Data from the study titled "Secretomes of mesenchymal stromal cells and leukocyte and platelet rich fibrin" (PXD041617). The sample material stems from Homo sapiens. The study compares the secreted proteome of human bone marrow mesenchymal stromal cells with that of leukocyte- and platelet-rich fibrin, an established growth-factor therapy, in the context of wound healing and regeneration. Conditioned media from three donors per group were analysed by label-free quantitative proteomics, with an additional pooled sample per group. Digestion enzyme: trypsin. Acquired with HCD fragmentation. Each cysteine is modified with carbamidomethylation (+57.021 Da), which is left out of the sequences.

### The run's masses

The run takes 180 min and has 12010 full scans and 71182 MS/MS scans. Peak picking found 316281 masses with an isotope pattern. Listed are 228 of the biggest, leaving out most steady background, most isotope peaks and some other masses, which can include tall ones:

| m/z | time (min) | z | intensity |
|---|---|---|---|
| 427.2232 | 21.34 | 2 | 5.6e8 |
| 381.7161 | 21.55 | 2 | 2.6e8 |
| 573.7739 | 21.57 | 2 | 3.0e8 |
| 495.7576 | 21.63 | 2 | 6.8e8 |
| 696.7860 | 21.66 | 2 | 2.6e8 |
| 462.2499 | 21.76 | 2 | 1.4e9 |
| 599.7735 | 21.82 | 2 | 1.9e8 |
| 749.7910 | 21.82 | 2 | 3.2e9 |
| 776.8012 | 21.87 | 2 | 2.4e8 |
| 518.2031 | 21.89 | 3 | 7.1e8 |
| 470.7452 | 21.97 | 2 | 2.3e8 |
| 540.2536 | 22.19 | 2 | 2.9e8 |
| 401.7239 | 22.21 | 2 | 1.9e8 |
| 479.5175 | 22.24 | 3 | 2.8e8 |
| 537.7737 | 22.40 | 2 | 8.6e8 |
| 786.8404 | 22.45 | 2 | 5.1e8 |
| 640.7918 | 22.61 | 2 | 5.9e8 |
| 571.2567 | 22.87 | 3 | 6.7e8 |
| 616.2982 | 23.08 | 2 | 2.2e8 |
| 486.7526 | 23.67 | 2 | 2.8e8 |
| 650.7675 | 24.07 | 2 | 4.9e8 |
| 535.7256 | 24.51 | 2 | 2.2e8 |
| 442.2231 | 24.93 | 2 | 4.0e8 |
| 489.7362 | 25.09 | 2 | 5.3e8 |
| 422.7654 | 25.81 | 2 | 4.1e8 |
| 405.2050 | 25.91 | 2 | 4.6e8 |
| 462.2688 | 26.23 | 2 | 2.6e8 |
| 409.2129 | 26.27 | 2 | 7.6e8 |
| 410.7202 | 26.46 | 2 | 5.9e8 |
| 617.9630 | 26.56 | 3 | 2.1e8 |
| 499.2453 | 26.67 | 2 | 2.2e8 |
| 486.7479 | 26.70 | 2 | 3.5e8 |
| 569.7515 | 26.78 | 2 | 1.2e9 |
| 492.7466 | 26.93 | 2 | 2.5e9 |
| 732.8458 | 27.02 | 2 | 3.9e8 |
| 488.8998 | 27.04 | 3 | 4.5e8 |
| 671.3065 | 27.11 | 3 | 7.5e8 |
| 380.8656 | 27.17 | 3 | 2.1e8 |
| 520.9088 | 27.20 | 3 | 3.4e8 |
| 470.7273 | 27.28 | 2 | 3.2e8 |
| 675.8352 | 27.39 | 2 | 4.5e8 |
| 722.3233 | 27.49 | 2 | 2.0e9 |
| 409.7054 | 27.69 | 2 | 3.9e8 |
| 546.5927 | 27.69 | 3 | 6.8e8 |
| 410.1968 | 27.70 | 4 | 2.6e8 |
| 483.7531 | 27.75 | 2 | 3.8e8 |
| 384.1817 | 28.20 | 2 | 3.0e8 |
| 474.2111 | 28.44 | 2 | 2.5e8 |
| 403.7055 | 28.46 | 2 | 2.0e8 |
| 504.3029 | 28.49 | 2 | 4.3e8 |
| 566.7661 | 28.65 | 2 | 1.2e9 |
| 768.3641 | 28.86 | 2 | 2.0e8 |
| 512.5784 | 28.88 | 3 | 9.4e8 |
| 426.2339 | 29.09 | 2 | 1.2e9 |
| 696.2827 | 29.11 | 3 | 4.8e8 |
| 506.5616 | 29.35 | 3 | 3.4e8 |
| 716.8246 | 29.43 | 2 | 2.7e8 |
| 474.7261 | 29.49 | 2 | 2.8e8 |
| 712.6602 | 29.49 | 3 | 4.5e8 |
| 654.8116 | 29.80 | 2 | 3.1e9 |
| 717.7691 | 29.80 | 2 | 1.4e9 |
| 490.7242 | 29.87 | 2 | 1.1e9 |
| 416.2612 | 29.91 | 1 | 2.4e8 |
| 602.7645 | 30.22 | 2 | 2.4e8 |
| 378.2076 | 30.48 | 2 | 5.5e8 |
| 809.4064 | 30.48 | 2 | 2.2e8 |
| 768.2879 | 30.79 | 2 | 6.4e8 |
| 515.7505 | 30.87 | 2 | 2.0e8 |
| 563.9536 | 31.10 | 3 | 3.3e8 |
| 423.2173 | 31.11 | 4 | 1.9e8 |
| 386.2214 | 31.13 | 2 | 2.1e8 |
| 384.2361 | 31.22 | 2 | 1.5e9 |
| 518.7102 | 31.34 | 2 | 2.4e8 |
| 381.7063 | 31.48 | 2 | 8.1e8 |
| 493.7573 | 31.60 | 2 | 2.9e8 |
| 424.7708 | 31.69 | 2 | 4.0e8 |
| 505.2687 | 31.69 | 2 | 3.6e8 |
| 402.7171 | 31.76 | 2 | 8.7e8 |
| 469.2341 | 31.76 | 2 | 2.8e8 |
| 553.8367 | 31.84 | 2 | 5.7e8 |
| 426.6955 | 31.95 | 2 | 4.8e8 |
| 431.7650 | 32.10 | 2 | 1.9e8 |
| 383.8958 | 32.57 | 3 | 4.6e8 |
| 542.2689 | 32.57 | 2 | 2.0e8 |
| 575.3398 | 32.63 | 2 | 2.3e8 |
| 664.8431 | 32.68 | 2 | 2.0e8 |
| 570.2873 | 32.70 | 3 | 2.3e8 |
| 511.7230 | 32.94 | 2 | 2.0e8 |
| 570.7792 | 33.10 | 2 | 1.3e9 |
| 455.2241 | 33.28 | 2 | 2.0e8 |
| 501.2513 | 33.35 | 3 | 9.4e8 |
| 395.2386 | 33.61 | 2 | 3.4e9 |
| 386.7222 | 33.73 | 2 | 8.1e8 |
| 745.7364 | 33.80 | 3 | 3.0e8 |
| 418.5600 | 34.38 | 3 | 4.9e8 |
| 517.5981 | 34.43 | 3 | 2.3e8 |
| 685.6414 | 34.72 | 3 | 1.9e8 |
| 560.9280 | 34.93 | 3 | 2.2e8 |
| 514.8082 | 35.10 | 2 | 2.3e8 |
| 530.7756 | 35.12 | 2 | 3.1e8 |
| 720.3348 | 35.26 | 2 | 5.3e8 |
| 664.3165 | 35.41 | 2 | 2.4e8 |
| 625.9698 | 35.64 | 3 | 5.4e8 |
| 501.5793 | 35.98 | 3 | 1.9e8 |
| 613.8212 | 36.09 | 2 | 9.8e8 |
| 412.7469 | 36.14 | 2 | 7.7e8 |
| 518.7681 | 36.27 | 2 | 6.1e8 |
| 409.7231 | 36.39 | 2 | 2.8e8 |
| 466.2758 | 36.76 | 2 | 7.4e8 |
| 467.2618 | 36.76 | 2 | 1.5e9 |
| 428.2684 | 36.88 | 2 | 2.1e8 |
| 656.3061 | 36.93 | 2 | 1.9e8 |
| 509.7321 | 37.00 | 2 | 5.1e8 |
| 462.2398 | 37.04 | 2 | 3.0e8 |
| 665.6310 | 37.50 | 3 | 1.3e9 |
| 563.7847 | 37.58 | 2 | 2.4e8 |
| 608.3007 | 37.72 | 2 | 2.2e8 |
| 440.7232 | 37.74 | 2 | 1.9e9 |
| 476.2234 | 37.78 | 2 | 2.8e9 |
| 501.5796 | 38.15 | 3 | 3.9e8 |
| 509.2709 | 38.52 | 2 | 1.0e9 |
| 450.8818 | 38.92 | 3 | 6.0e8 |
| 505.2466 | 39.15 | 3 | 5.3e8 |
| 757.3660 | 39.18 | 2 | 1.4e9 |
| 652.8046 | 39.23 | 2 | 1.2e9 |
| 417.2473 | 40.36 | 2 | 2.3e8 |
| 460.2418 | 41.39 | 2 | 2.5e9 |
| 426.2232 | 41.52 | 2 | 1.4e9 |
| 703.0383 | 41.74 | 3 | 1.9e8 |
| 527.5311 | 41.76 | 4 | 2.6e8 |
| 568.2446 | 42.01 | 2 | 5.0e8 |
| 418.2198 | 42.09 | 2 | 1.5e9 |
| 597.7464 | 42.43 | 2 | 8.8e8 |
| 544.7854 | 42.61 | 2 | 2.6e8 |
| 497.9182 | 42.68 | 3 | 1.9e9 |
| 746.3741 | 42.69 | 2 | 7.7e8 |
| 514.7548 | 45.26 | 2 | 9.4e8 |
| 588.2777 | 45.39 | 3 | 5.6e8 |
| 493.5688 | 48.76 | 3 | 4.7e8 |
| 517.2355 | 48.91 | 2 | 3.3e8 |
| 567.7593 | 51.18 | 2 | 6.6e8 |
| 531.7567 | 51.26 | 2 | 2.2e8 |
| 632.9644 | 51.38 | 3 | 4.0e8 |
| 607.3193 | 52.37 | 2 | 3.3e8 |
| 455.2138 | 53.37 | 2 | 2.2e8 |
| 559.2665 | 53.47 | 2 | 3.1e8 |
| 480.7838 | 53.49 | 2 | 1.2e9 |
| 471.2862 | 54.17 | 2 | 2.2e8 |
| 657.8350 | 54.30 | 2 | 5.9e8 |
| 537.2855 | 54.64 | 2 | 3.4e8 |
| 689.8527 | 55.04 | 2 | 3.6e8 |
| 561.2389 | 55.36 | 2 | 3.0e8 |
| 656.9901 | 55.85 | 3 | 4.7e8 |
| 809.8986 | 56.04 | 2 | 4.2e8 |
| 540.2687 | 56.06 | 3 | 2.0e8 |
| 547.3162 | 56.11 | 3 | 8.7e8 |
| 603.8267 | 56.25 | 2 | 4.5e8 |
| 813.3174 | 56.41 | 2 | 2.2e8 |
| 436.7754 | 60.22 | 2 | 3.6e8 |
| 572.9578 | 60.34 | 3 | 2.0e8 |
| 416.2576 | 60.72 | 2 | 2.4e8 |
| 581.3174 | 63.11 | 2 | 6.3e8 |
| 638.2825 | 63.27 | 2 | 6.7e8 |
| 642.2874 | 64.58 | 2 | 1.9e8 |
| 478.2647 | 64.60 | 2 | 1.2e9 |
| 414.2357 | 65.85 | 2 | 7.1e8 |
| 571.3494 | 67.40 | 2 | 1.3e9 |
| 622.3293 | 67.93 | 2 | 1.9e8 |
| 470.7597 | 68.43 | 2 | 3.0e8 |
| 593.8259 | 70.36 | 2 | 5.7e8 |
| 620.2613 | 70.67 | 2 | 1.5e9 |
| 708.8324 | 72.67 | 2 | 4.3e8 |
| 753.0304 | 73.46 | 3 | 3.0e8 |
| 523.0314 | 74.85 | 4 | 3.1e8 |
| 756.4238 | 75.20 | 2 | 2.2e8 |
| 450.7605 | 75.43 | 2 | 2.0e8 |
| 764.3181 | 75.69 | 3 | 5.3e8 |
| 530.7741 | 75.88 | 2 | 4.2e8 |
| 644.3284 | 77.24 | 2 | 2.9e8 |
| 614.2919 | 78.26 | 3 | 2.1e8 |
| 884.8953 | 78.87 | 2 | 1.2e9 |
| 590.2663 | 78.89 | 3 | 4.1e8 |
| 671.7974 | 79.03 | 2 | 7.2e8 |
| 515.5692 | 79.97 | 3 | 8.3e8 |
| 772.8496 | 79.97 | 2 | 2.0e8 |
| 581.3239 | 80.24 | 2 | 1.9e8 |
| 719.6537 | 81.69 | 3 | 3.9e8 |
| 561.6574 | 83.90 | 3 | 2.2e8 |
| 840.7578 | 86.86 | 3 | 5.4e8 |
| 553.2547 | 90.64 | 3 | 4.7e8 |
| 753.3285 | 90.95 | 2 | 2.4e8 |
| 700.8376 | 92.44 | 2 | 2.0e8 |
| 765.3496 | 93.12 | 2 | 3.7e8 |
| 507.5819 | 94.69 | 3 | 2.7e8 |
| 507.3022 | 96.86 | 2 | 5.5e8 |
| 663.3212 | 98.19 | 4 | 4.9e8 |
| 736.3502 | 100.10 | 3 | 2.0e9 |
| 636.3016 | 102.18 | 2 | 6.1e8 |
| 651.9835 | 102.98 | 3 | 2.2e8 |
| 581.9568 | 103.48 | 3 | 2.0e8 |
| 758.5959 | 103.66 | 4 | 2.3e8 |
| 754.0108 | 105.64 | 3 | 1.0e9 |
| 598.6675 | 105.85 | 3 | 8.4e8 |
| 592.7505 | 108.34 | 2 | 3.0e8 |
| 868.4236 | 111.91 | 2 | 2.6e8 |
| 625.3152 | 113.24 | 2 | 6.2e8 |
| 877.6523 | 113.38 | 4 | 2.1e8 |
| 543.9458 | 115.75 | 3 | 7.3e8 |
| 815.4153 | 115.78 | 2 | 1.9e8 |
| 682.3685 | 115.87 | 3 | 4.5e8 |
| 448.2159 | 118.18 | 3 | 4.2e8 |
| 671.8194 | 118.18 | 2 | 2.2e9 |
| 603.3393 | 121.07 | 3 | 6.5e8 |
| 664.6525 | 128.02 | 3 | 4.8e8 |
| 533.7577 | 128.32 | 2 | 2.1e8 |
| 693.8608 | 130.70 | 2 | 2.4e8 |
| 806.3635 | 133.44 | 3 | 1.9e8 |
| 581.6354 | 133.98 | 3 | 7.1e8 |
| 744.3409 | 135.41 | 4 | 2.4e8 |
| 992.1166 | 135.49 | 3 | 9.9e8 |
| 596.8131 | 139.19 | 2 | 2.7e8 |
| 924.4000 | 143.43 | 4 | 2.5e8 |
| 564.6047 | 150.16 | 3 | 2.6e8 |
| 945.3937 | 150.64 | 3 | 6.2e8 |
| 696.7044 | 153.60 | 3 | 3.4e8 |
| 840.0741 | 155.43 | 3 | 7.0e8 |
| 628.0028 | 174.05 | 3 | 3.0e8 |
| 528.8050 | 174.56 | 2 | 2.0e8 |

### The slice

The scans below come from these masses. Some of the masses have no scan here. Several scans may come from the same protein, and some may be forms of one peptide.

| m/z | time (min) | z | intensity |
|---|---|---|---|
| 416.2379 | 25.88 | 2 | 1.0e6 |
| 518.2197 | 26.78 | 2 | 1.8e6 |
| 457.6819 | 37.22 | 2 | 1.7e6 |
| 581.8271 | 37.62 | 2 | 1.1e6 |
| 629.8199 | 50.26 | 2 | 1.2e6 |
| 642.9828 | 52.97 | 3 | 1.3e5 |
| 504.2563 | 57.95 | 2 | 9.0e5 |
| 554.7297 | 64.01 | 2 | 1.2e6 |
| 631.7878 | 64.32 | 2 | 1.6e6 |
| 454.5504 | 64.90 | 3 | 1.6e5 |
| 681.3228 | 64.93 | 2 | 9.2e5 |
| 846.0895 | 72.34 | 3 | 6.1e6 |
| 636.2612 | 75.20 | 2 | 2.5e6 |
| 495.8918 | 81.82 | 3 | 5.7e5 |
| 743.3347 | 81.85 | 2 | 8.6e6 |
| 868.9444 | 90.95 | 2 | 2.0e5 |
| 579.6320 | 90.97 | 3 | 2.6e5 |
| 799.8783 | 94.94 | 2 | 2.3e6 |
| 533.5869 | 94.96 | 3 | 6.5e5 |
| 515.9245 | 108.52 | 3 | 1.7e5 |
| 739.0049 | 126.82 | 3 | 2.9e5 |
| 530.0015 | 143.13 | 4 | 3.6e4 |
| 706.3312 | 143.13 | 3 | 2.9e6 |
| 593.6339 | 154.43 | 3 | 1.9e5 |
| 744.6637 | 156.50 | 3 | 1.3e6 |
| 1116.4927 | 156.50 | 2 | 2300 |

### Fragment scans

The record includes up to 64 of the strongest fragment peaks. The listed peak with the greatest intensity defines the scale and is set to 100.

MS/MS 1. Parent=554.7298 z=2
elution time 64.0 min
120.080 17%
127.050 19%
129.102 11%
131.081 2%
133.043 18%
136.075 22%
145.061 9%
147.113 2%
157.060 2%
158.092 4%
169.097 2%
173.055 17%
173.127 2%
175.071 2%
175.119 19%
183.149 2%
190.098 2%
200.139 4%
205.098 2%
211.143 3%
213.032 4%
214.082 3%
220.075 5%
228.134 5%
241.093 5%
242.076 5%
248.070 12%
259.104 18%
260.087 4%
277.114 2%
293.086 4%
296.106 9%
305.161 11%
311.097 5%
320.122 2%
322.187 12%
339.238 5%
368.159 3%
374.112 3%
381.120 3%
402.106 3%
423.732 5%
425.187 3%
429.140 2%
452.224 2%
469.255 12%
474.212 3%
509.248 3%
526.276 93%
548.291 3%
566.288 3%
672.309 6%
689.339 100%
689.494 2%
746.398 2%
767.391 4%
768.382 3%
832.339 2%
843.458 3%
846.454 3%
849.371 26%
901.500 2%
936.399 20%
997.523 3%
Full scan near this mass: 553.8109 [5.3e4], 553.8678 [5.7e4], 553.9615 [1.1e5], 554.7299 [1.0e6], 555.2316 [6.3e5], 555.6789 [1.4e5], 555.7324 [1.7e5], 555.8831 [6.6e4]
Peptide call: GDSCYGFFR
Assignment confidence: confident, 99%
Source protein: C-type lectin domain family 1 member B (CLEC1B, Q9P126)
Ion assignments: {"689.339": "y5", "526.276": "y4", "849.371": "y6", "136.075": "Y immonium", "936.399": "y7", "175.119": "y1", "133.043": "C(cam) immonium", "173.055": "b2", "120.080": "F immonium", "469.255": "y3", "248.070": "internal SC", "322.187": "y2", "305.161": "y2-NH3", "145.061": "a2", "672.309": "y5-NH3", "242.076": "b3-H2O", "220.075": "internal SC-CO", "260.087": "b3", "158.092": "y1-NH3", "368.159": "internal YGF", "509.248": "y4-NH3", "402.106": "b4-H2O", "425.187": "y6^2", "381.120": "internal CYG", "452.224": "y3-NH3", "205.098": "internal GF", "832.339": "y6-NH3"}

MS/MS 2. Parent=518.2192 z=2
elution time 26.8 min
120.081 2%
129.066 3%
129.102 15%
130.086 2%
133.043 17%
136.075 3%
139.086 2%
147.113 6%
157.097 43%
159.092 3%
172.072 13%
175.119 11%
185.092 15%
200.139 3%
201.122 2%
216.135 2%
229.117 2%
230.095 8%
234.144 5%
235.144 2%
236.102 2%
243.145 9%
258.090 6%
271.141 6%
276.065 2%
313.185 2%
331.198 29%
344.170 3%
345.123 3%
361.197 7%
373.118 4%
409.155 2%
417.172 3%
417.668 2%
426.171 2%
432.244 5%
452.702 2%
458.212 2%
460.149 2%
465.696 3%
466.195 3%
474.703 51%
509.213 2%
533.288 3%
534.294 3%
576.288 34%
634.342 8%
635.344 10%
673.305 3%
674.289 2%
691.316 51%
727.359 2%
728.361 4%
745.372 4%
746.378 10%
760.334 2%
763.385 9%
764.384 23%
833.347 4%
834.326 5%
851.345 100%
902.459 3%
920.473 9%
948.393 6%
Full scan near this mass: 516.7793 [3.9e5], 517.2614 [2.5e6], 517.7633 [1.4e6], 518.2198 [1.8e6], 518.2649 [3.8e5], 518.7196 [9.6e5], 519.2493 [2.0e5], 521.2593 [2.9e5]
Peptide call: SPCDTNWR
Assignment confidence: confident, 99%
Source protein: C-type lectin domain family 1 member B (CLEC1B, Q9P126)
Ion assignments: {"851.345": "y6", "691.316": "y5", "474.703": "y7^2", "157.097": "a2", "576.288": "y4", "133.043": "C(cam) immonium", "185.092": "b2", "175.119": "y1", "230.095": "internal PC-CO", "361.197": "y2", "258.090": "internal PC", "948.393": "y7", "834.326": "y6-NH3", "373.118": "internal PCD", "673.305": "y5-H2O", "345.123": "b3", "344.170": "y2-NH3", "159.092": "W immonium", "465.696": "y7-H2O^2", "417.172": "y6-H2O^2", "674.289": "y5-NH3", "460.149": "b4", "276.065": "internal CD", "458.212": "y3-NH3", "426.171": "y6^2", "509.213": "precursor-H2O^2"}

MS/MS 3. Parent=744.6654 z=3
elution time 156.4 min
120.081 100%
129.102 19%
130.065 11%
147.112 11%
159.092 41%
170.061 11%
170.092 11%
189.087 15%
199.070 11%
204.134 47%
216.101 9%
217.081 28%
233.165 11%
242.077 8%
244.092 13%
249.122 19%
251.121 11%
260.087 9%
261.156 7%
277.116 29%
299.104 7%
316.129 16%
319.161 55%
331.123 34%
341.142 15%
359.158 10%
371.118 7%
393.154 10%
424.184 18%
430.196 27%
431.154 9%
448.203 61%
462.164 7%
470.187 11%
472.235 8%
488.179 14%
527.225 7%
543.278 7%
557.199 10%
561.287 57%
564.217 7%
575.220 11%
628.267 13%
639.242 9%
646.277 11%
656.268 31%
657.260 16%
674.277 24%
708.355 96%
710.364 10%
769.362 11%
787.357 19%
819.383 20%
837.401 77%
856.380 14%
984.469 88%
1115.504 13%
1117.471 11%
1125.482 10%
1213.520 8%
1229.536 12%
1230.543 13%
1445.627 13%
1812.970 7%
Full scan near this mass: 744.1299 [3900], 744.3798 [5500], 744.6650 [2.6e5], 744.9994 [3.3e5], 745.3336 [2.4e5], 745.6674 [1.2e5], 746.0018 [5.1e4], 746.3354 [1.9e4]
Peptide call: WEDGSVISENMFEFLEDGK
Assignment confidence: confident, 99%
Source protein: C-type lectin domain family 1 member B (CLEC1B, Q9P126)
Ion assignments: {"120.081": "F immonium", "708.355": "y6", "984.469": "y8", "837.401": "y7", "448.203": "y4", "561.287": "y5", "319.161": "y3", "204.134": "y2", "159.092": "W immonium", "331.123": "internal SEN", "656.268": "b6-H2O", "277.116": "internal FE", "217.081": "internal SE", "430.196": "y4-H2O", "674.277": "b6", "819.383": "y7-H2O", "787.357": "b7", "249.122": "internal FE-CO", "129.102": "y1-H2O", "424.184": "internal FEF", "316.129": "b2", "189.087": "internal SE-CO", "488.179": "b4", "856.380": "b8-H2O", "244.092": "internal EN", "1445.627": "y12", "1115.504": "y9", "1230.543": "y10 13C", "1229.536": "y10", "1117.471": "b10", "199.070": "internal SE-H2O", "147.112": "y1", "646.277": "a6", "769.362": "b7-H2O", "557.199": "b5-H2O", "359.158": "internal DGSV", "260.087": "internal DGS", "431.154": "b3", "242.077": "internal DGS-H2O", "543.278": "y5-H2O", "462.164": "internal SENM"}

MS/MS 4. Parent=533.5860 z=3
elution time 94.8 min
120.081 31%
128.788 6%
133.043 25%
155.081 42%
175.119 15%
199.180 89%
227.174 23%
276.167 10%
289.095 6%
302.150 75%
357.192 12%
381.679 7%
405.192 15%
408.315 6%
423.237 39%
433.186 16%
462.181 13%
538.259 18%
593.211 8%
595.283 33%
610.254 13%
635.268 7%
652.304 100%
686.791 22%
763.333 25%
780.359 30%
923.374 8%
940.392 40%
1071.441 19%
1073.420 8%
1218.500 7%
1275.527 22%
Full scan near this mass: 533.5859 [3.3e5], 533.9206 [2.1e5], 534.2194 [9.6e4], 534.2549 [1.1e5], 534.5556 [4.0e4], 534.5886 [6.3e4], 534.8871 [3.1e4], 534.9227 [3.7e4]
Peptide call: IIPGFMCQGGDFTR
Assignment confidence: confident, 99%
Source protein: Peptidyl-prolyl cis-trans isomerase A (PPIA, P62937) (or a close relative)
Ion assignments: {"652.304": "y6", "199.180": "a2", "302.150": "internal PGF", "155.081": "internal PG", "940.392": "y8", "423.237": "y3", "595.283": "y5", "120.081": "F immonium", "780.359": "y7", "763.333": "y7-NH3", "133.043": "C(cam) immonium", "227.174": "b2", "1275.527": "y11", "686.791": "y12^2", "1071.441": "y9", "538.259": "y4", "433.186": "internal PGFM", "175.119": "y1", "462.181": "y8-NH3^2", "276.167": "y2", "923.374": "y8-NH3", "381.679": "y7-H2O^2", "635.268": "y6-NH3", "1218.500": "y10", "289.095": "internal CQ"}

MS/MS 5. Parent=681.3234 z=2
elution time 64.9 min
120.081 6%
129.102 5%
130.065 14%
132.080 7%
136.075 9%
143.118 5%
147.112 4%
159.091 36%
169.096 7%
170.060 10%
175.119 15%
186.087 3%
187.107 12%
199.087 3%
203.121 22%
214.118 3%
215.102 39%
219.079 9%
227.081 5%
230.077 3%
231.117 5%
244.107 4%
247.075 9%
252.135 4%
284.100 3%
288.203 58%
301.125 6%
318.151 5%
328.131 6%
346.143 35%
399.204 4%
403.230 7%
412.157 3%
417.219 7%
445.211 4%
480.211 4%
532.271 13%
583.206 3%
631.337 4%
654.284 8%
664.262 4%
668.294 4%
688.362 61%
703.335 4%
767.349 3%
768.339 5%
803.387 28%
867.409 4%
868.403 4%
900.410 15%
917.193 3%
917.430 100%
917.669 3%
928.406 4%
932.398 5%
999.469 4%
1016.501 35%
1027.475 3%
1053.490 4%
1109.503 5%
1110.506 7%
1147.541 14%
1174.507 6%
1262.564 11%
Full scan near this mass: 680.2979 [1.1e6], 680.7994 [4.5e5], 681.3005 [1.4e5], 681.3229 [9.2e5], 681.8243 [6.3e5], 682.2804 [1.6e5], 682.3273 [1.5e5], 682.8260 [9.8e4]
Peptide call: VDMVNDGVEDLR
Assignment confidence: confident, 99%
Source protein: Glutathione S-transferase P (GSTP1, P09211)
Ion assignments: {"917.430": "y8", "688.362": "y6", "288.203": "y2", "215.102": "b2", "1016.501": "y9", "346.143": "b3", "803.387": "y7", "203.121": "internal MV-CO", "175.119": "y1", "900.410": "y8-NH3", "1147.541": "y10", "532.271": "y4", "187.107": "a2", "1262.564": "y11", "247.075": "internal DM", "219.079": "internal DM-CO", "417.219": "a4", "403.230": "y3", "328.131": "b3-H2O", "231.117": "internal MV", "318.151": "a3", "999.469": "y9-NH3", "631.337": "y5", "445.211": "b4", "230.077": "internal ND", "214.118": "internal VN"}

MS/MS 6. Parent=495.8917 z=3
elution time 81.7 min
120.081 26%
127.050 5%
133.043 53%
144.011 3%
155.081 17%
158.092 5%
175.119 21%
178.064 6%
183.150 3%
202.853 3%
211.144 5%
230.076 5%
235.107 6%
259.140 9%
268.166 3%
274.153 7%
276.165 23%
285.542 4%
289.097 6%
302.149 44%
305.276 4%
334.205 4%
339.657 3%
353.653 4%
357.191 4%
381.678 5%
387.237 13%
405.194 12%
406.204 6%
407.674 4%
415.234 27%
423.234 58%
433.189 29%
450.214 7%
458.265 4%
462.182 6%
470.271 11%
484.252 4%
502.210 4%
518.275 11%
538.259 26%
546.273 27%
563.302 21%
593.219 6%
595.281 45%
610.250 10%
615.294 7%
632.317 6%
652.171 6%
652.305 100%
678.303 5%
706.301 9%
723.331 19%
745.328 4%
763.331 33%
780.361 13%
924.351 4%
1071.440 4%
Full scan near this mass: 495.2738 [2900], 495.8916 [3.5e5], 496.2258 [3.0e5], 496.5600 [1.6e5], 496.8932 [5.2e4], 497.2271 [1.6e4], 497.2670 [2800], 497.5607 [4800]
Compared with scan 4, the neutral mass is about 113.08 Da lighter. Recurring here: scan 4's y1, y2, y3, y4, y5, y6, y7 and y9.
Peptide call: IPGFMCQGGDFTR
Assignment confidence: confident, 99%
Source protein: Peptidyl-prolyl cis-trans isomerase A (PPIA, P62937) (or a close relative)
Ion assignments: {"652.305": "y6", "423.234": "y3", "133.043": "C(cam) immonium", "595.281": "y5", "302.149": "internal PGF", "763.331": "y7-NH3", "433.189": "internal PGFM", "546.273": "b5", "415.234": "b4", "538.259": "y4", "120.081": "F immonium", "276.165": "y2", "175.119": "y1", "155.081": "internal PG", "780.361": "y7", "387.237": "a4", "518.275": "a5", "259.140": "y2-NH3", "706.301": "b6", "462.182": "y8-NH3^2", "593.219": "internal PGFMC", "406.204": "y3-NH3", "289.097": "internal CQ", "381.678": "y7-H2O^2", "211.144": "b2", "158.092": "y1-NH3", "230.076": "internal GGD", "678.303": "a6", "1071.440": "y9", "268.166": "b3", "183.150": "a2"}

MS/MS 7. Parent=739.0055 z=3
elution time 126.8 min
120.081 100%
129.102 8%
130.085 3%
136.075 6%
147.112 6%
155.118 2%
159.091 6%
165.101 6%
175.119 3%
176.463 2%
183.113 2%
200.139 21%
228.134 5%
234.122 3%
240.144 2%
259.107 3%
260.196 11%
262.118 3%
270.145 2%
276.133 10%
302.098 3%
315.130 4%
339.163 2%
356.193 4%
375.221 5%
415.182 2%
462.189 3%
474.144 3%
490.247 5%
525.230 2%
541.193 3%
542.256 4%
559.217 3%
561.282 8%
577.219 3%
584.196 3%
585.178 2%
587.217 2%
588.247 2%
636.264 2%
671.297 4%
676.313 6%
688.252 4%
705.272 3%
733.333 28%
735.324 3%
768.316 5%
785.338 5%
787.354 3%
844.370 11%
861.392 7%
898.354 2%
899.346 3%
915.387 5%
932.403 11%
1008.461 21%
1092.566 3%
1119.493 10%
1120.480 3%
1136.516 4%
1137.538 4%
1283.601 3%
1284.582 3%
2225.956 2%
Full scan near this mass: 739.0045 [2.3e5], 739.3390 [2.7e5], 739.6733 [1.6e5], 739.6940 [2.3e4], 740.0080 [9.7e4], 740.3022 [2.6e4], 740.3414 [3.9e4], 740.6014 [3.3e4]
Peptide call: NLQDAENFFQFQGDADDLK
Assignment confidence: confident, 99%
Source protein: Spectrin beta chain, erythrocytic (SPTB, P11277)
Ion assignments: {"120.081": "F immonium", "733.333": "y7", "1008.461": "y9", "200.139": "a2", "844.370": "y8-NH3", "260.196": "y2", "932.403": "b8", "276.133": "internal FQ", "1119.493": "y10-NH3", "561.282": "y5", "129.102": "y1-H2O", "861.392": "y8", "676.313": "y6", "147.112": "y1", "915.387": "b8-NH3", "768.316": "b7-NH3", "375.221": "y3", "785.338": "b7", "490.247": "y4", "228.134": "b2", "1136.516": "y10", "671.297": "b6", "315.130": "internal QDA", "356.193": "b3", "542.256": "b5", "130.085": "y1-NH3", "302.098": "internal DAD", "1283.601": "y11", "262.118": "internal NF", "234.122": "internal NF-CO", "415.182": "internal ADDL", "525.230": "b5-NH3", "339.163": "b3-NH3"}

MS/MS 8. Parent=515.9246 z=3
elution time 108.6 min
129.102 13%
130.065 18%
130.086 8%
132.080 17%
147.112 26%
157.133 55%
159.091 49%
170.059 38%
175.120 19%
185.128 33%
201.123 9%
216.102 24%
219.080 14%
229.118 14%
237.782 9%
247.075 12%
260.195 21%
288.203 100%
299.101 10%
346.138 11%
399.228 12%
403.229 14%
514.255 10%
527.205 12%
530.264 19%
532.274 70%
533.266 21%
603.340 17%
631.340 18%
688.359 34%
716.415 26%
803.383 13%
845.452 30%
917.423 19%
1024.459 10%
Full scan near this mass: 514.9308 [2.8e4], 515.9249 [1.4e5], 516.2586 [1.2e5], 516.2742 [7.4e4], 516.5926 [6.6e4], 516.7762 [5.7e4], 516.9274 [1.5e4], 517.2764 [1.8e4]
Against scan 5, this peptide measures about 184.12 Da heavier. Recurring here: scan 5's y1, y2, y3, y4, y5, y6, y7 and y8. Shifted by that mass: scan 5's b2 to 399.228 (b4 here), b3 to 530.264 (b5 here).
Peptide call: ALVDMVNDGVEDLR
Assignment confidence: confident, 99%
Source protein: Glutathione S-transferase P (GSTP1, P09211)
Ion assignments: {"288.203": "y2", "532.274": "y4", "157.133": "a2", "688.359": "y6", "185.128": "b2", "917.423": "y8", "175.120": "y1", "530.264": "b5", "631.340": "y5", "219.080": "internal DM-CO", "229.118": "internal VE", "403.229": "y3", "803.383": "y7", "399.228": "b4", "247.075": "internal DM", "514.255": "y4-H2O", "201.123": "internal VE-CO"}

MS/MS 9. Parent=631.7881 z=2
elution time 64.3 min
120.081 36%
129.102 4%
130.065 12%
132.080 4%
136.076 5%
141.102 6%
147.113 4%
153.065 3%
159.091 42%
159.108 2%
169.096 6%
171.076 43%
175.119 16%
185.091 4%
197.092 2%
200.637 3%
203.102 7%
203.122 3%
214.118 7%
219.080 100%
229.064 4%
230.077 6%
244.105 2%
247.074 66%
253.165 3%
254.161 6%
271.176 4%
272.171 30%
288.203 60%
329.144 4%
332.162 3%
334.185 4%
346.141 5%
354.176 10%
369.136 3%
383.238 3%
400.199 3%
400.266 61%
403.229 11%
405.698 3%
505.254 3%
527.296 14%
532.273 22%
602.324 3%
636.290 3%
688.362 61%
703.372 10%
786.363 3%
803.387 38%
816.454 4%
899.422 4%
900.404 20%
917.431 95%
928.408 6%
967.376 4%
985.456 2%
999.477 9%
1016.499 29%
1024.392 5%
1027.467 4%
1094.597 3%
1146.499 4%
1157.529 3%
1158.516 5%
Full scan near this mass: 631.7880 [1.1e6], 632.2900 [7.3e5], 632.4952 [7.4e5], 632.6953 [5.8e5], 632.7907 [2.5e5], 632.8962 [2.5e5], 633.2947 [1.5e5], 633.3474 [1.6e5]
Compared with scan 5, the neutral mass is about 99.07 Da lighter. The peaks in common include scan 5's y1, y2, y3, y4, y6, y7, y8 and y9. Moved by the same mass: that scan's b3 to 247.074 (b2 here), b4 to 346.141 (b3 here).
Peptide call: DMVNDGVEDLR
Assignment confidence: confident, 99%
Source protein: Glutathione S-transferase P (GSTP1, P09211)
Ion assignments: {"219.080": "a2", "917.431": "y8", "247.074": "b2", "688.362": "y6", "288.203": "y2", "803.387": "y7", "1016.499": "y9", "532.273": "y4", "900.404": "y8-NH3", "175.119": "y1", "403.229": "y3", "999.477": "y9-NH3", "214.118": "internal VN", "230.077": "internal ND", "346.141": "b3", "329.144": "internal VND", "229.064": "b2-H2O", "271.176": "y2-NH3", "899.422": "y8-H2O", "786.363": "y7-NH3"}

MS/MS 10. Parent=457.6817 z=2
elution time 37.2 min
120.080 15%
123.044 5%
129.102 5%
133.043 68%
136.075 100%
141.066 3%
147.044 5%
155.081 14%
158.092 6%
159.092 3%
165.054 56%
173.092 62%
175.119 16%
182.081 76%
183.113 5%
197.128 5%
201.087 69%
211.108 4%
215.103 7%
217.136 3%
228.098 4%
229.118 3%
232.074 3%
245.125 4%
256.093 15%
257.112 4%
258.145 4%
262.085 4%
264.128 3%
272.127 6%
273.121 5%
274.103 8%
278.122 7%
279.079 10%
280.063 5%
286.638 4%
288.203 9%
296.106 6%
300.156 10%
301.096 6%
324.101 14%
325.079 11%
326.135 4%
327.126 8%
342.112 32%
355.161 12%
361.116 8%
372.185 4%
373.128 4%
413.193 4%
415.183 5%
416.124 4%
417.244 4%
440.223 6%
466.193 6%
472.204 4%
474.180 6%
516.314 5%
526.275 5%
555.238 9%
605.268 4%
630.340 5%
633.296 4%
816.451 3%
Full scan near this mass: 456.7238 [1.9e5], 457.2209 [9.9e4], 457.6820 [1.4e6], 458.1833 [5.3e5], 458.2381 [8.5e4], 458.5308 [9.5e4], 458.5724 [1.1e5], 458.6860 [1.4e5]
Peptide call: AEVDGTCY
Assignment confidence: confident, 99%
Source protein: Isoform 1 of Immunoglobulin heavy constant alpha 1 (IGHA1, P01876-1)
Ion assignments: {"136.075": "Y immonium", "182.081": "y1", "201.087": "b2", "133.043": "C(cam) immonium", "173.092": "a2", "342.112": "y2", "256.093": "internal DGT-H2O", "324.101": "y2-H2O", "300.156": "b3", "555.238": "b6-H2O", "274.103": "internal DGT", "215.103": "internal VD", "415.183": "b4", "262.085": "internal TC", "472.204": "b5", "211.108": "internal EV-H2O", "229.118": "internal EV"}

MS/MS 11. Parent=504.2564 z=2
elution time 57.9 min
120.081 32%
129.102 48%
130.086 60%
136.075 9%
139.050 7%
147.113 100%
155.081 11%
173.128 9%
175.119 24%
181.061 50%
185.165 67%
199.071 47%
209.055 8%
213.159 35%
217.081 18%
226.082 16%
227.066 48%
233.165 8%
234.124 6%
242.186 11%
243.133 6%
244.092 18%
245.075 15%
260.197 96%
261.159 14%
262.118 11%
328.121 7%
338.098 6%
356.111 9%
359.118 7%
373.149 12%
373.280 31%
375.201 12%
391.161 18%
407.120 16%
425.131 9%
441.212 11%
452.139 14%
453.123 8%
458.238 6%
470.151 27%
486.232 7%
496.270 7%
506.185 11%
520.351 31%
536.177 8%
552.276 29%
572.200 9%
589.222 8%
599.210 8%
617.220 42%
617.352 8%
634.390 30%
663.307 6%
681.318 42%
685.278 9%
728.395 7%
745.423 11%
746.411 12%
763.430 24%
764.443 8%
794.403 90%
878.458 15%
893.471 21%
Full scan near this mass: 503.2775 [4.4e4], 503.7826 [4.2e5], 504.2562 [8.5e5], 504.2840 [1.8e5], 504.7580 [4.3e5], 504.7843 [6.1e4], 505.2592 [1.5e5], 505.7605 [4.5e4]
Peptide call: EDENFILK
Assignment confidence: confident, 99%
Source protein: Peptidyl-prolyl cis-trans isomerase A (PPIA, P62937)
Ion assignments: {"147.113": "y1", "260.197": "y2", "130.086": "y1-NH3", "227.066": "b2-H2O", "129.102": "y1-H2O", "617.220": "b5-H2O", "120.081": "F immonium", "520.351": "y4", "373.280": "y3", "634.390": "y5", "470.151": "b4-H2O", "763.430": "y6", "391.161": "internal ENF", "244.092": "internal EN", "217.081": "a2", "226.082": "internal EN-H2O", "878.458": "y7", "245.075": "b2", "261.159": "internal FI", "746.411": "y6-NH3", "373.149": "internal ENF-H2O", "375.201": "internal NFI", "262.118": "internal NF", "242.186": "y2-H2O", "745.423": "y6-H2O", "506.185": "internal DENF", "356.111": "b3-H2O", "233.165": "internal FI-CO", "359.118": "internal DEN", "234.124": "internal NF-CO"}

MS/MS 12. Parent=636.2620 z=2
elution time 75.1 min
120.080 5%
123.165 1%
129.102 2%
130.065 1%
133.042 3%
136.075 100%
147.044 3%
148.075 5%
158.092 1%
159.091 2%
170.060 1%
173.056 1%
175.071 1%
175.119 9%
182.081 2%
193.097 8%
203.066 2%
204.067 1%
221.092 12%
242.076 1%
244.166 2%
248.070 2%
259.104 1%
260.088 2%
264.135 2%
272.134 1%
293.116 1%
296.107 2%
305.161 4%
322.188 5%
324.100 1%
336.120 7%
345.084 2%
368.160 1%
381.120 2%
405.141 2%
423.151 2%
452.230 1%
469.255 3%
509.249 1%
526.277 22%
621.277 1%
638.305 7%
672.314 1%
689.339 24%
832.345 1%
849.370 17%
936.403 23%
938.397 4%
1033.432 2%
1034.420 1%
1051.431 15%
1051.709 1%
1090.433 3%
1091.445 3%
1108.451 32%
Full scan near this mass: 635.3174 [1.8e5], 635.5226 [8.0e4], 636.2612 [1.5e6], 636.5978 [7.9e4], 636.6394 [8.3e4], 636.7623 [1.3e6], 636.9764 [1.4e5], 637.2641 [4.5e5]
Relative to scan 1, this peptide measures about 163.06 Da heavier. Recurring here: scan 1's y1, y2, y3, y4, y5, y6 and y7. Shifted by that mass: scan 1's b2 to 336.120 (b3 here), b3 to 423.151 (b4 here).
Peptide call: YGDSCYGFFR
Assignment confidence: confident, 99%
Source protein: C-type lectin domain family 1 member B (CLEC1B, Q9P126)
Ion assignments: {"136.075": "Y immonium", "1108.451": "y9", "689.339": "y5", "936.403": "y7", "526.277": "y4", "849.370": "y6", "1051.431": "y8", "221.092": "b2", "175.119": "y1", "193.097": "a2", "336.120": "b3", "322.188": "y2", "120.080": "F immonium", "305.161": "y2-NH3", "469.255": "y3", "1091.445": "y9-H2O 13C", "133.042": "C(cam) immonium", "1090.433": "y9-H2O", "423.151": "b4", "248.070": "internal SC", "296.107": "internal CY-CO", "260.088": "internal GDS", "203.066": "internal DS", "405.141": "b4-H2O", "381.120": "internal CYG", "175.071": "internal DS-CO", "452.230": "y3-NH3", "672.314": "y5-NH3", "832.345": "y6-NH3", "324.100": "internal CY", "242.076": "internal GDS-H2O", "158.092": "y1-NH3", "509.249": "y4-NH3", "173.056": "internal GD", "368.160": "internal YGF"}

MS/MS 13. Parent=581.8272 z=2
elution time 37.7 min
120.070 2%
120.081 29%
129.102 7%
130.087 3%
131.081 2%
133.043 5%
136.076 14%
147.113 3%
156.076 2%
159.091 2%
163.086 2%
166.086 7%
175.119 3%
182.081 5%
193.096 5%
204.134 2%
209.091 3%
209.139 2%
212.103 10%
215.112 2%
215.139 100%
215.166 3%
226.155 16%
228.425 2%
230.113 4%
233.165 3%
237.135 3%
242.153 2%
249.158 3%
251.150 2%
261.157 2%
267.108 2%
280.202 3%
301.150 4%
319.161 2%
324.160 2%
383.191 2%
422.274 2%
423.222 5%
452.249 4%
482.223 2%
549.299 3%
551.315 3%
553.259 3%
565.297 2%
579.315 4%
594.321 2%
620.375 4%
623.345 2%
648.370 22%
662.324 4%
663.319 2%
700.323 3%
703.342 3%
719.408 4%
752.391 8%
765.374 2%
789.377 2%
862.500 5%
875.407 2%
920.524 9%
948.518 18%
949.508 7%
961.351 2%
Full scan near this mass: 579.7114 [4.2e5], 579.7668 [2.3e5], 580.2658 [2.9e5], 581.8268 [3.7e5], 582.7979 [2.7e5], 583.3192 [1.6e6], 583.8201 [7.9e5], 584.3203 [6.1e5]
Peptide call: ASAAPKPEPVPV
Assignment confidence: tentative, 60%
Other possibilities: something unlisted - tentative, 40%
Source protein: PDZ and LIM domain protein 5 (PDLIM5, Q96HC4), if the peptide is right
Ion assignments: {"215.139": "y2", "648.370": "internal PKPEPV", "948.518": "b10", "212.103": "b3-H2O", "752.391": "b8", "423.222": "internal PEPV", "862.500": "y8", "452.249": "internal PKPE", "230.113": "b3", "301.150": "b4", "549.299": "internal PKPEP", "623.345": "b7", "131.081": "a2"}

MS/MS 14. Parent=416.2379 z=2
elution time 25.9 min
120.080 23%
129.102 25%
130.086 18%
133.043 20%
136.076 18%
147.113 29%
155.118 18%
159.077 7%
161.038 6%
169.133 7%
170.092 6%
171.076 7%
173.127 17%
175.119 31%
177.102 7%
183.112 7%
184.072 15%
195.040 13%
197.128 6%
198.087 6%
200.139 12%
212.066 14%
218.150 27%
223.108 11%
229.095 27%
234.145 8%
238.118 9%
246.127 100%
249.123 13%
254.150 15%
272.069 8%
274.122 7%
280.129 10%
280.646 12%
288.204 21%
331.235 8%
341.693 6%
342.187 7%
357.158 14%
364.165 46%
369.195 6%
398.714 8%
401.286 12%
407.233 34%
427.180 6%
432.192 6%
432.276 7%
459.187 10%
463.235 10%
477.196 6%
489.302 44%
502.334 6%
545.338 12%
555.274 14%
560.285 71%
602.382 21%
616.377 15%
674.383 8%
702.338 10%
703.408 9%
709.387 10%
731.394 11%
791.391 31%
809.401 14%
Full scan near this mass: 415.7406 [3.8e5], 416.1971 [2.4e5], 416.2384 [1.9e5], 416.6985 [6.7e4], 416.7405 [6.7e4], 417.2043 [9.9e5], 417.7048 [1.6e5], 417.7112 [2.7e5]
Peptide call: QSNTILR
Assignment confidence: fairly confident, 90%
Source protein: Glutathione S-transferase P (GSTP1, P09211)
Ion assignments: {"407.233": "precursor-H2O^2", "175.119": "y1", "288.204": "y2", "616.377": "y5", "401.286": "y3", "703.408": "y6", "502.334": "y4", "198.087": "b2-H2O"}

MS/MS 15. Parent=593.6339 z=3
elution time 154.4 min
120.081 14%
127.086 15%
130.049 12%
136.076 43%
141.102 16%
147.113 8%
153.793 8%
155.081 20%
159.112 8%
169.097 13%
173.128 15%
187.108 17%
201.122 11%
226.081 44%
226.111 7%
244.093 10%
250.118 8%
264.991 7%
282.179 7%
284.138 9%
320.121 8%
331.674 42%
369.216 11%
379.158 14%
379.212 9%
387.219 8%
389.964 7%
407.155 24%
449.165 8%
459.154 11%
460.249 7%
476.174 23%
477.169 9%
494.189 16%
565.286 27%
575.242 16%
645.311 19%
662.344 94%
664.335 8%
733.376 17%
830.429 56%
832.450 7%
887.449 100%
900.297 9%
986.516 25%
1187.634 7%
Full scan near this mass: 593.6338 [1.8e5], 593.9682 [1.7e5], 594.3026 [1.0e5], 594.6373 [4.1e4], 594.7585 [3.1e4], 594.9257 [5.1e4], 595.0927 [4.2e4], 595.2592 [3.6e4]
Peptide call: (ac)-SNYSVSLVGPAPWGFR
Assignment confidence: confident, 99%
Source protein: PDZ and LIM domain protein 5 (PDLIM5, Q96HC4)
Ion assignments: {"887.449": "y8", "662.344": "y5", "830.429": "y7", "226.081": "b2-H2O", "136.076": "Y immonium", "331.674": "y5^2", "565.286": "y4", "986.516": "y9", "407.155": "b3", "476.174": "b4-H2O", "155.081": "internal GP", "645.311": "y5-NH3", "733.376": "y6", "187.108": "internal SV", "494.189": "b4", "575.242": "b5-H2O", "141.102": "internal PA-CO", "173.128": "internal SL-CO", "127.086": "internal GP-CO", "379.158": "a3", "120.081": "F immonium", "169.097": "internal PA", "130.049": "b1", "201.122": "internal SL", "244.093": "b2", "284.138": "internal PW", "379.212": "y3", "159.112": "internal SV-CO"}

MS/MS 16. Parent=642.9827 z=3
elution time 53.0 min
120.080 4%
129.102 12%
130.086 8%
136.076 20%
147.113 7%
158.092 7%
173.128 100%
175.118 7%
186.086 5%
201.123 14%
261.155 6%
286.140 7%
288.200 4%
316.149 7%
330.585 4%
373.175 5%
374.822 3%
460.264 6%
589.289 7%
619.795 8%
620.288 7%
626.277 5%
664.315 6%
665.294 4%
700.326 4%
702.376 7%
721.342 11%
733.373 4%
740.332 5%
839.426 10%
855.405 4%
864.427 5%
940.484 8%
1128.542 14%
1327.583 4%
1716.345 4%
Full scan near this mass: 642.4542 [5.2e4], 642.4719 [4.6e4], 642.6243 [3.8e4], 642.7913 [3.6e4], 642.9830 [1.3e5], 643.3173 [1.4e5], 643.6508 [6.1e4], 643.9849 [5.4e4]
Peptide call: SIDGINAQGMTHLEAQNK
Assignment confidence: confident, 99%
Source protein: PDZ and LIM domain protein 5 (PDLIM5, Q96HC4)
Ion assignments: {"173.128": "a2", "1128.542": "y10", "201.123": "b2", "129.102": "y1-H2O", "721.342": "y13^2", "839.426": "y7", "619.795": "y11-H2O^2", "130.086": "y1-NH3", "940.484": "y8", "702.376": "y6", "316.149": "b3", "286.140": "y5-H2O^2", "620.288": "y11-NH3^2", "589.289": "y5", "158.092": "internal NA-CO", "147.113": "y1", "261.155": "y2", "664.315": "y12^2", "186.086": "internal NA", "373.175": "b4", "855.405": "y16-NH3^2"}

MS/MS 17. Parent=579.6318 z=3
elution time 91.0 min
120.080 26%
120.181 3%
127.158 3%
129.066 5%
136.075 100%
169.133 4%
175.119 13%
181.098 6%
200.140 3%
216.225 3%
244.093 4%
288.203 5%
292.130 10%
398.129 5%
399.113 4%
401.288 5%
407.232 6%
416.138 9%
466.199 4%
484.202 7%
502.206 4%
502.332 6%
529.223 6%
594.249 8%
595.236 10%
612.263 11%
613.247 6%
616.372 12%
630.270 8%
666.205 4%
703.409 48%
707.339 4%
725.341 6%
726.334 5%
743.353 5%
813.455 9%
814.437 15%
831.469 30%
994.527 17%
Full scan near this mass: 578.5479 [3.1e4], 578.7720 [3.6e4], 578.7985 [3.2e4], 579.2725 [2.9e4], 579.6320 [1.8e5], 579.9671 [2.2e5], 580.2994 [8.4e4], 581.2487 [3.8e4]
Relative to scan 14, this peptide measures about 905.41 Da heavier. Recurring here: that scan's y1, y2, y3, y4, y5 and y6.
Peptide call: QDGDLTLYQSNTILR
Assignment confidence: confident, 99%
Source protein: Glutathione S-transferase P (GSTP1, P09211)
Ion assignments: {"136.075": "Y immonium", "703.409": "y6", "831.469": "y7", "994.527": "y8", "814.437": "y7-NH3", "175.119": "y1", "616.372": "y5", "612.263": "b6-H2O", "292.130": "internal YQ", "813.455": "y7-H2O", "416.138": "b4", "630.270": "b6", "502.332": "y4", "529.223": "b5", "613.247": "b6-NH3", "725.341": "b7-H2O", "407.232": "y7-H2O^2", "288.203": "y2", "398.129": "b4-H2O", "726.334": "b7-NH3", "401.288": "y3", "743.353": "b7", "244.093": "b2", "399.113": "b4-NH3"}

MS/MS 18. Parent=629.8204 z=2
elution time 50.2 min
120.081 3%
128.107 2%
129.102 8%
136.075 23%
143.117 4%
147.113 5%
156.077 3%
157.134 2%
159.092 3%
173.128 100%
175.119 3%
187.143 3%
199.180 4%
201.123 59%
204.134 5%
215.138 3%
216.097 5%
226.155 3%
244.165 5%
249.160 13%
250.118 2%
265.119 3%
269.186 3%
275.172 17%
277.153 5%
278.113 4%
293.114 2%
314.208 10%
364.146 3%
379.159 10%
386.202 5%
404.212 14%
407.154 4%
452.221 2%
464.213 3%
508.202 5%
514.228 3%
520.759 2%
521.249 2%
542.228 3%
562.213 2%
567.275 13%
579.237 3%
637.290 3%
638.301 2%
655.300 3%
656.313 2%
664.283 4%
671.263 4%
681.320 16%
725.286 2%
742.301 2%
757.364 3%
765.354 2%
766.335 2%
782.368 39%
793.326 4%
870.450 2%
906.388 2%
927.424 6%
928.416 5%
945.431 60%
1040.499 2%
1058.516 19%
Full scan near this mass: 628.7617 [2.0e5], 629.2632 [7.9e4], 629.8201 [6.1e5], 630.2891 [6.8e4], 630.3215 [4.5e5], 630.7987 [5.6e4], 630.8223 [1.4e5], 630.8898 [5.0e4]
Peptide call: SLIYTNYEAGK
Assignment confidence: confident, 99%
Source protein: Glutathione S-transferase P (GSTP1, P09211)
Ion assignments: {"173.128": "a2", "945.431": "y8", "201.123": "b2", "782.368": "y7", "136.075": "Y immonium", "1058.516": "y9", "275.172": "y3", "681.320": "y6", "404.212": "y4", "249.160": "internal IY-CO", "567.275": "y5", "314.208": "b3", "379.159": "internal YTN", "129.102": "y1-H2O", "927.424": "y8-H2O", "204.134": "y2", "147.113": "y1", "386.202": "y4-H2O", "277.153": "internal IY", "508.202": "internal TNYE", "216.097": "internal TN", "407.154": "internal NYE", "278.113": "internal NY", "542.228": "internal YTNY", "265.119": "internal YT", "464.213": "y8-H2O^2", "1040.499": "y9-H2O", "521.249": "y9-NH3^2", "293.114": "internal YE", "250.118": "internal NY-CO", "520.759": "y9-H2O^2"}

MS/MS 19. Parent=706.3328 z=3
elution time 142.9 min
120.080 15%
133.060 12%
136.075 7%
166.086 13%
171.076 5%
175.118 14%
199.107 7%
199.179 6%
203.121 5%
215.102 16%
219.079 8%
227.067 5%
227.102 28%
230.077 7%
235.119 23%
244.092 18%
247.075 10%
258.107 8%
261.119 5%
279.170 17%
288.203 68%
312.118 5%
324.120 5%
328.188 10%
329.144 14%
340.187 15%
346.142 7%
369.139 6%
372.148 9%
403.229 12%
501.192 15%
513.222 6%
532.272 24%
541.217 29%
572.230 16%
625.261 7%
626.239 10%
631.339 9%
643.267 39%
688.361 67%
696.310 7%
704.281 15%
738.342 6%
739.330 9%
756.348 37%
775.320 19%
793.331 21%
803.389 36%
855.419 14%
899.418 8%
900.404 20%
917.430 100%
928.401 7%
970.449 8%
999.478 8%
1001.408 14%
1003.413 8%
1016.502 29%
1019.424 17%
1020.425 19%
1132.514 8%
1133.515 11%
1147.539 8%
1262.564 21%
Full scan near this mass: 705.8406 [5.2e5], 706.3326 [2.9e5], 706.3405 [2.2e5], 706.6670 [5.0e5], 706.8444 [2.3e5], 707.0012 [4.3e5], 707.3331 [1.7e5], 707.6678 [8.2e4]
Relative to scan 8, the neutral mass is about 571.22 Da heavier. The peaks in common include scan 8's y1, y2, y3, y4, y5, y6, y7 and y8. Moved by the same mass: that scan's b2 to 756.348 (b7 here), b4 to 970.449 (b9 here).
Peptide call: DQQEAALVDMVNDGVEDLR
Assignment confidence: confident, 99%
Source protein: Glutathione S-transferase P (GSTP1, P09211)
Ion assignments: {"917.430": "y8", "288.203": "y2", "688.361": "y6", "643.267": "b6", "756.348": "b7", "803.389": "y7", "1016.502": "y9", "532.272": "y4", "1262.564": "y11", "900.404": "y8-NH3", "244.092": "b2", "572.230": "b5", "215.102": "internal VD", "501.192": "b4", "855.419": "b8", "329.144": "internal QEA", "175.118": "y1", "403.229": "y3", "626.239": "b6-NH3", "247.075": "internal DM", "328.188": "internal LVD", "631.339": "y5", "739.330": "b7-NH3", "372.148": "b3", "258.107": "internal QE", "1147.539": "y10", "219.079": "internal DM-CO", "899.418": "y8-H2O", "970.449": "b9", "999.478": "y9-NH3", "625.261": "b6-H2O", "346.142": "internal VDM", "230.077": "internal ND", "738.342": "b7-H2O", "227.067": "b2-NH3"}

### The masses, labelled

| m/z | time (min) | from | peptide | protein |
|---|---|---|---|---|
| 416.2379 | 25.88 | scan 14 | QSNTILR | GSTP1 |
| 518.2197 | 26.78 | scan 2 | SPCDTNWR | CLEC1B |
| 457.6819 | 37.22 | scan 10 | AEVDGTCY | IGHA1 |
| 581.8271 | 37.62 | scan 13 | ASAAPKPEPVPV (uncertain) | PDLIM5, if the peptide is right |
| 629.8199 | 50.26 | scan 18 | SLIYTNYEAGK | GSTP1 |
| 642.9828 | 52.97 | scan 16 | SIDGINAQGMTHLEAQNK | PDLIM5 |
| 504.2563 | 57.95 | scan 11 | EDENFILK | PPIA |
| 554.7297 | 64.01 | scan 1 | GDSCYGFFR | CLEC1B |
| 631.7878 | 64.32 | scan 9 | DMVNDGVEDLR | GSTP1 |
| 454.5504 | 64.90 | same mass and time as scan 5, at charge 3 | VDMVNDGVEDLR | GSTP1 |
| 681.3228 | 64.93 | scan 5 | VDMVNDGVEDLR | GSTP1 |
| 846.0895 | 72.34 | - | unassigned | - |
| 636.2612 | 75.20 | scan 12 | YGDSCYGFFR | CLEC1B |
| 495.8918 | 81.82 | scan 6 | IPGFMCQGGDFTR | PPIA (or a close relative) |
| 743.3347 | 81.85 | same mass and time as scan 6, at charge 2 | IPGFMCQGGDFTR | PPIA (or a close relative) |
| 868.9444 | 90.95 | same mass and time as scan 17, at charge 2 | QDGDLTLYQSNTILR | GSTP1 |
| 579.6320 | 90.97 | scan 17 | QDGDLTLYQSNTILR | GSTP1 |
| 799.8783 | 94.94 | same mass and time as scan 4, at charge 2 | IIPGFMCQGGDFTR | PPIA (or a close relative) |
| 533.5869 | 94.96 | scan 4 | IIPGFMCQGGDFTR | PPIA (or a close relative) |
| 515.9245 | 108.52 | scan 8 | ALVDMVNDGVEDLR | GSTP1 |
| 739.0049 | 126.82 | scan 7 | NLQDAENFFQFQGDADDLK | SPTB |
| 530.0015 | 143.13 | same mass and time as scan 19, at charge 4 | DQQEAALVDMVNDGVEDLR | GSTP1 |
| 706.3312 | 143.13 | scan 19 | DQQEAALVDMVNDGVEDLR | GSTP1 |
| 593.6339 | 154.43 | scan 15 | (ac)-SNYSVSLVGPAPWGFR | PDLIM5 |
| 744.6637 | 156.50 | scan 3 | WEDGSVISENMFEFLEDGK | CLEC1B |
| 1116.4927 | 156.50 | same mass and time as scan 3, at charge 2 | WEDGSVISENMFEFLEDGK | CLEC1B |

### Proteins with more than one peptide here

- Scans 1, 2, 3 and 12: 4 peptides of C-type lectin domain family 1 member B (CLEC1B, Q9P126). These scans cover residues 100-107, 109-118 and 172-190 of its 229 residues.
- Scans 4, 6 and 11: 3 peptides of Peptidyl-prolyl cis-trans isomerase A (PPIA, P62937). These scans cover residues 56-69 and 84-91 of its 165 residues. 2 of the peptides could also come from a close relative.
- Scans 5, 8, 9, 14, 17, 18 and 19: 7 peptides of Glutathione S-transferase P (GSTP1, P09211). These scans cover residues 57-71, 83-101 and 106-116 of its 210 residues.
- Scans 15 and 16: 2 peptides of PDZ and LIM domain protein 5 (PDLIM5, Q96HC4). These scans cover residues 2-17 and 52-69 of its 596 residues. Scan 13 may belong here too.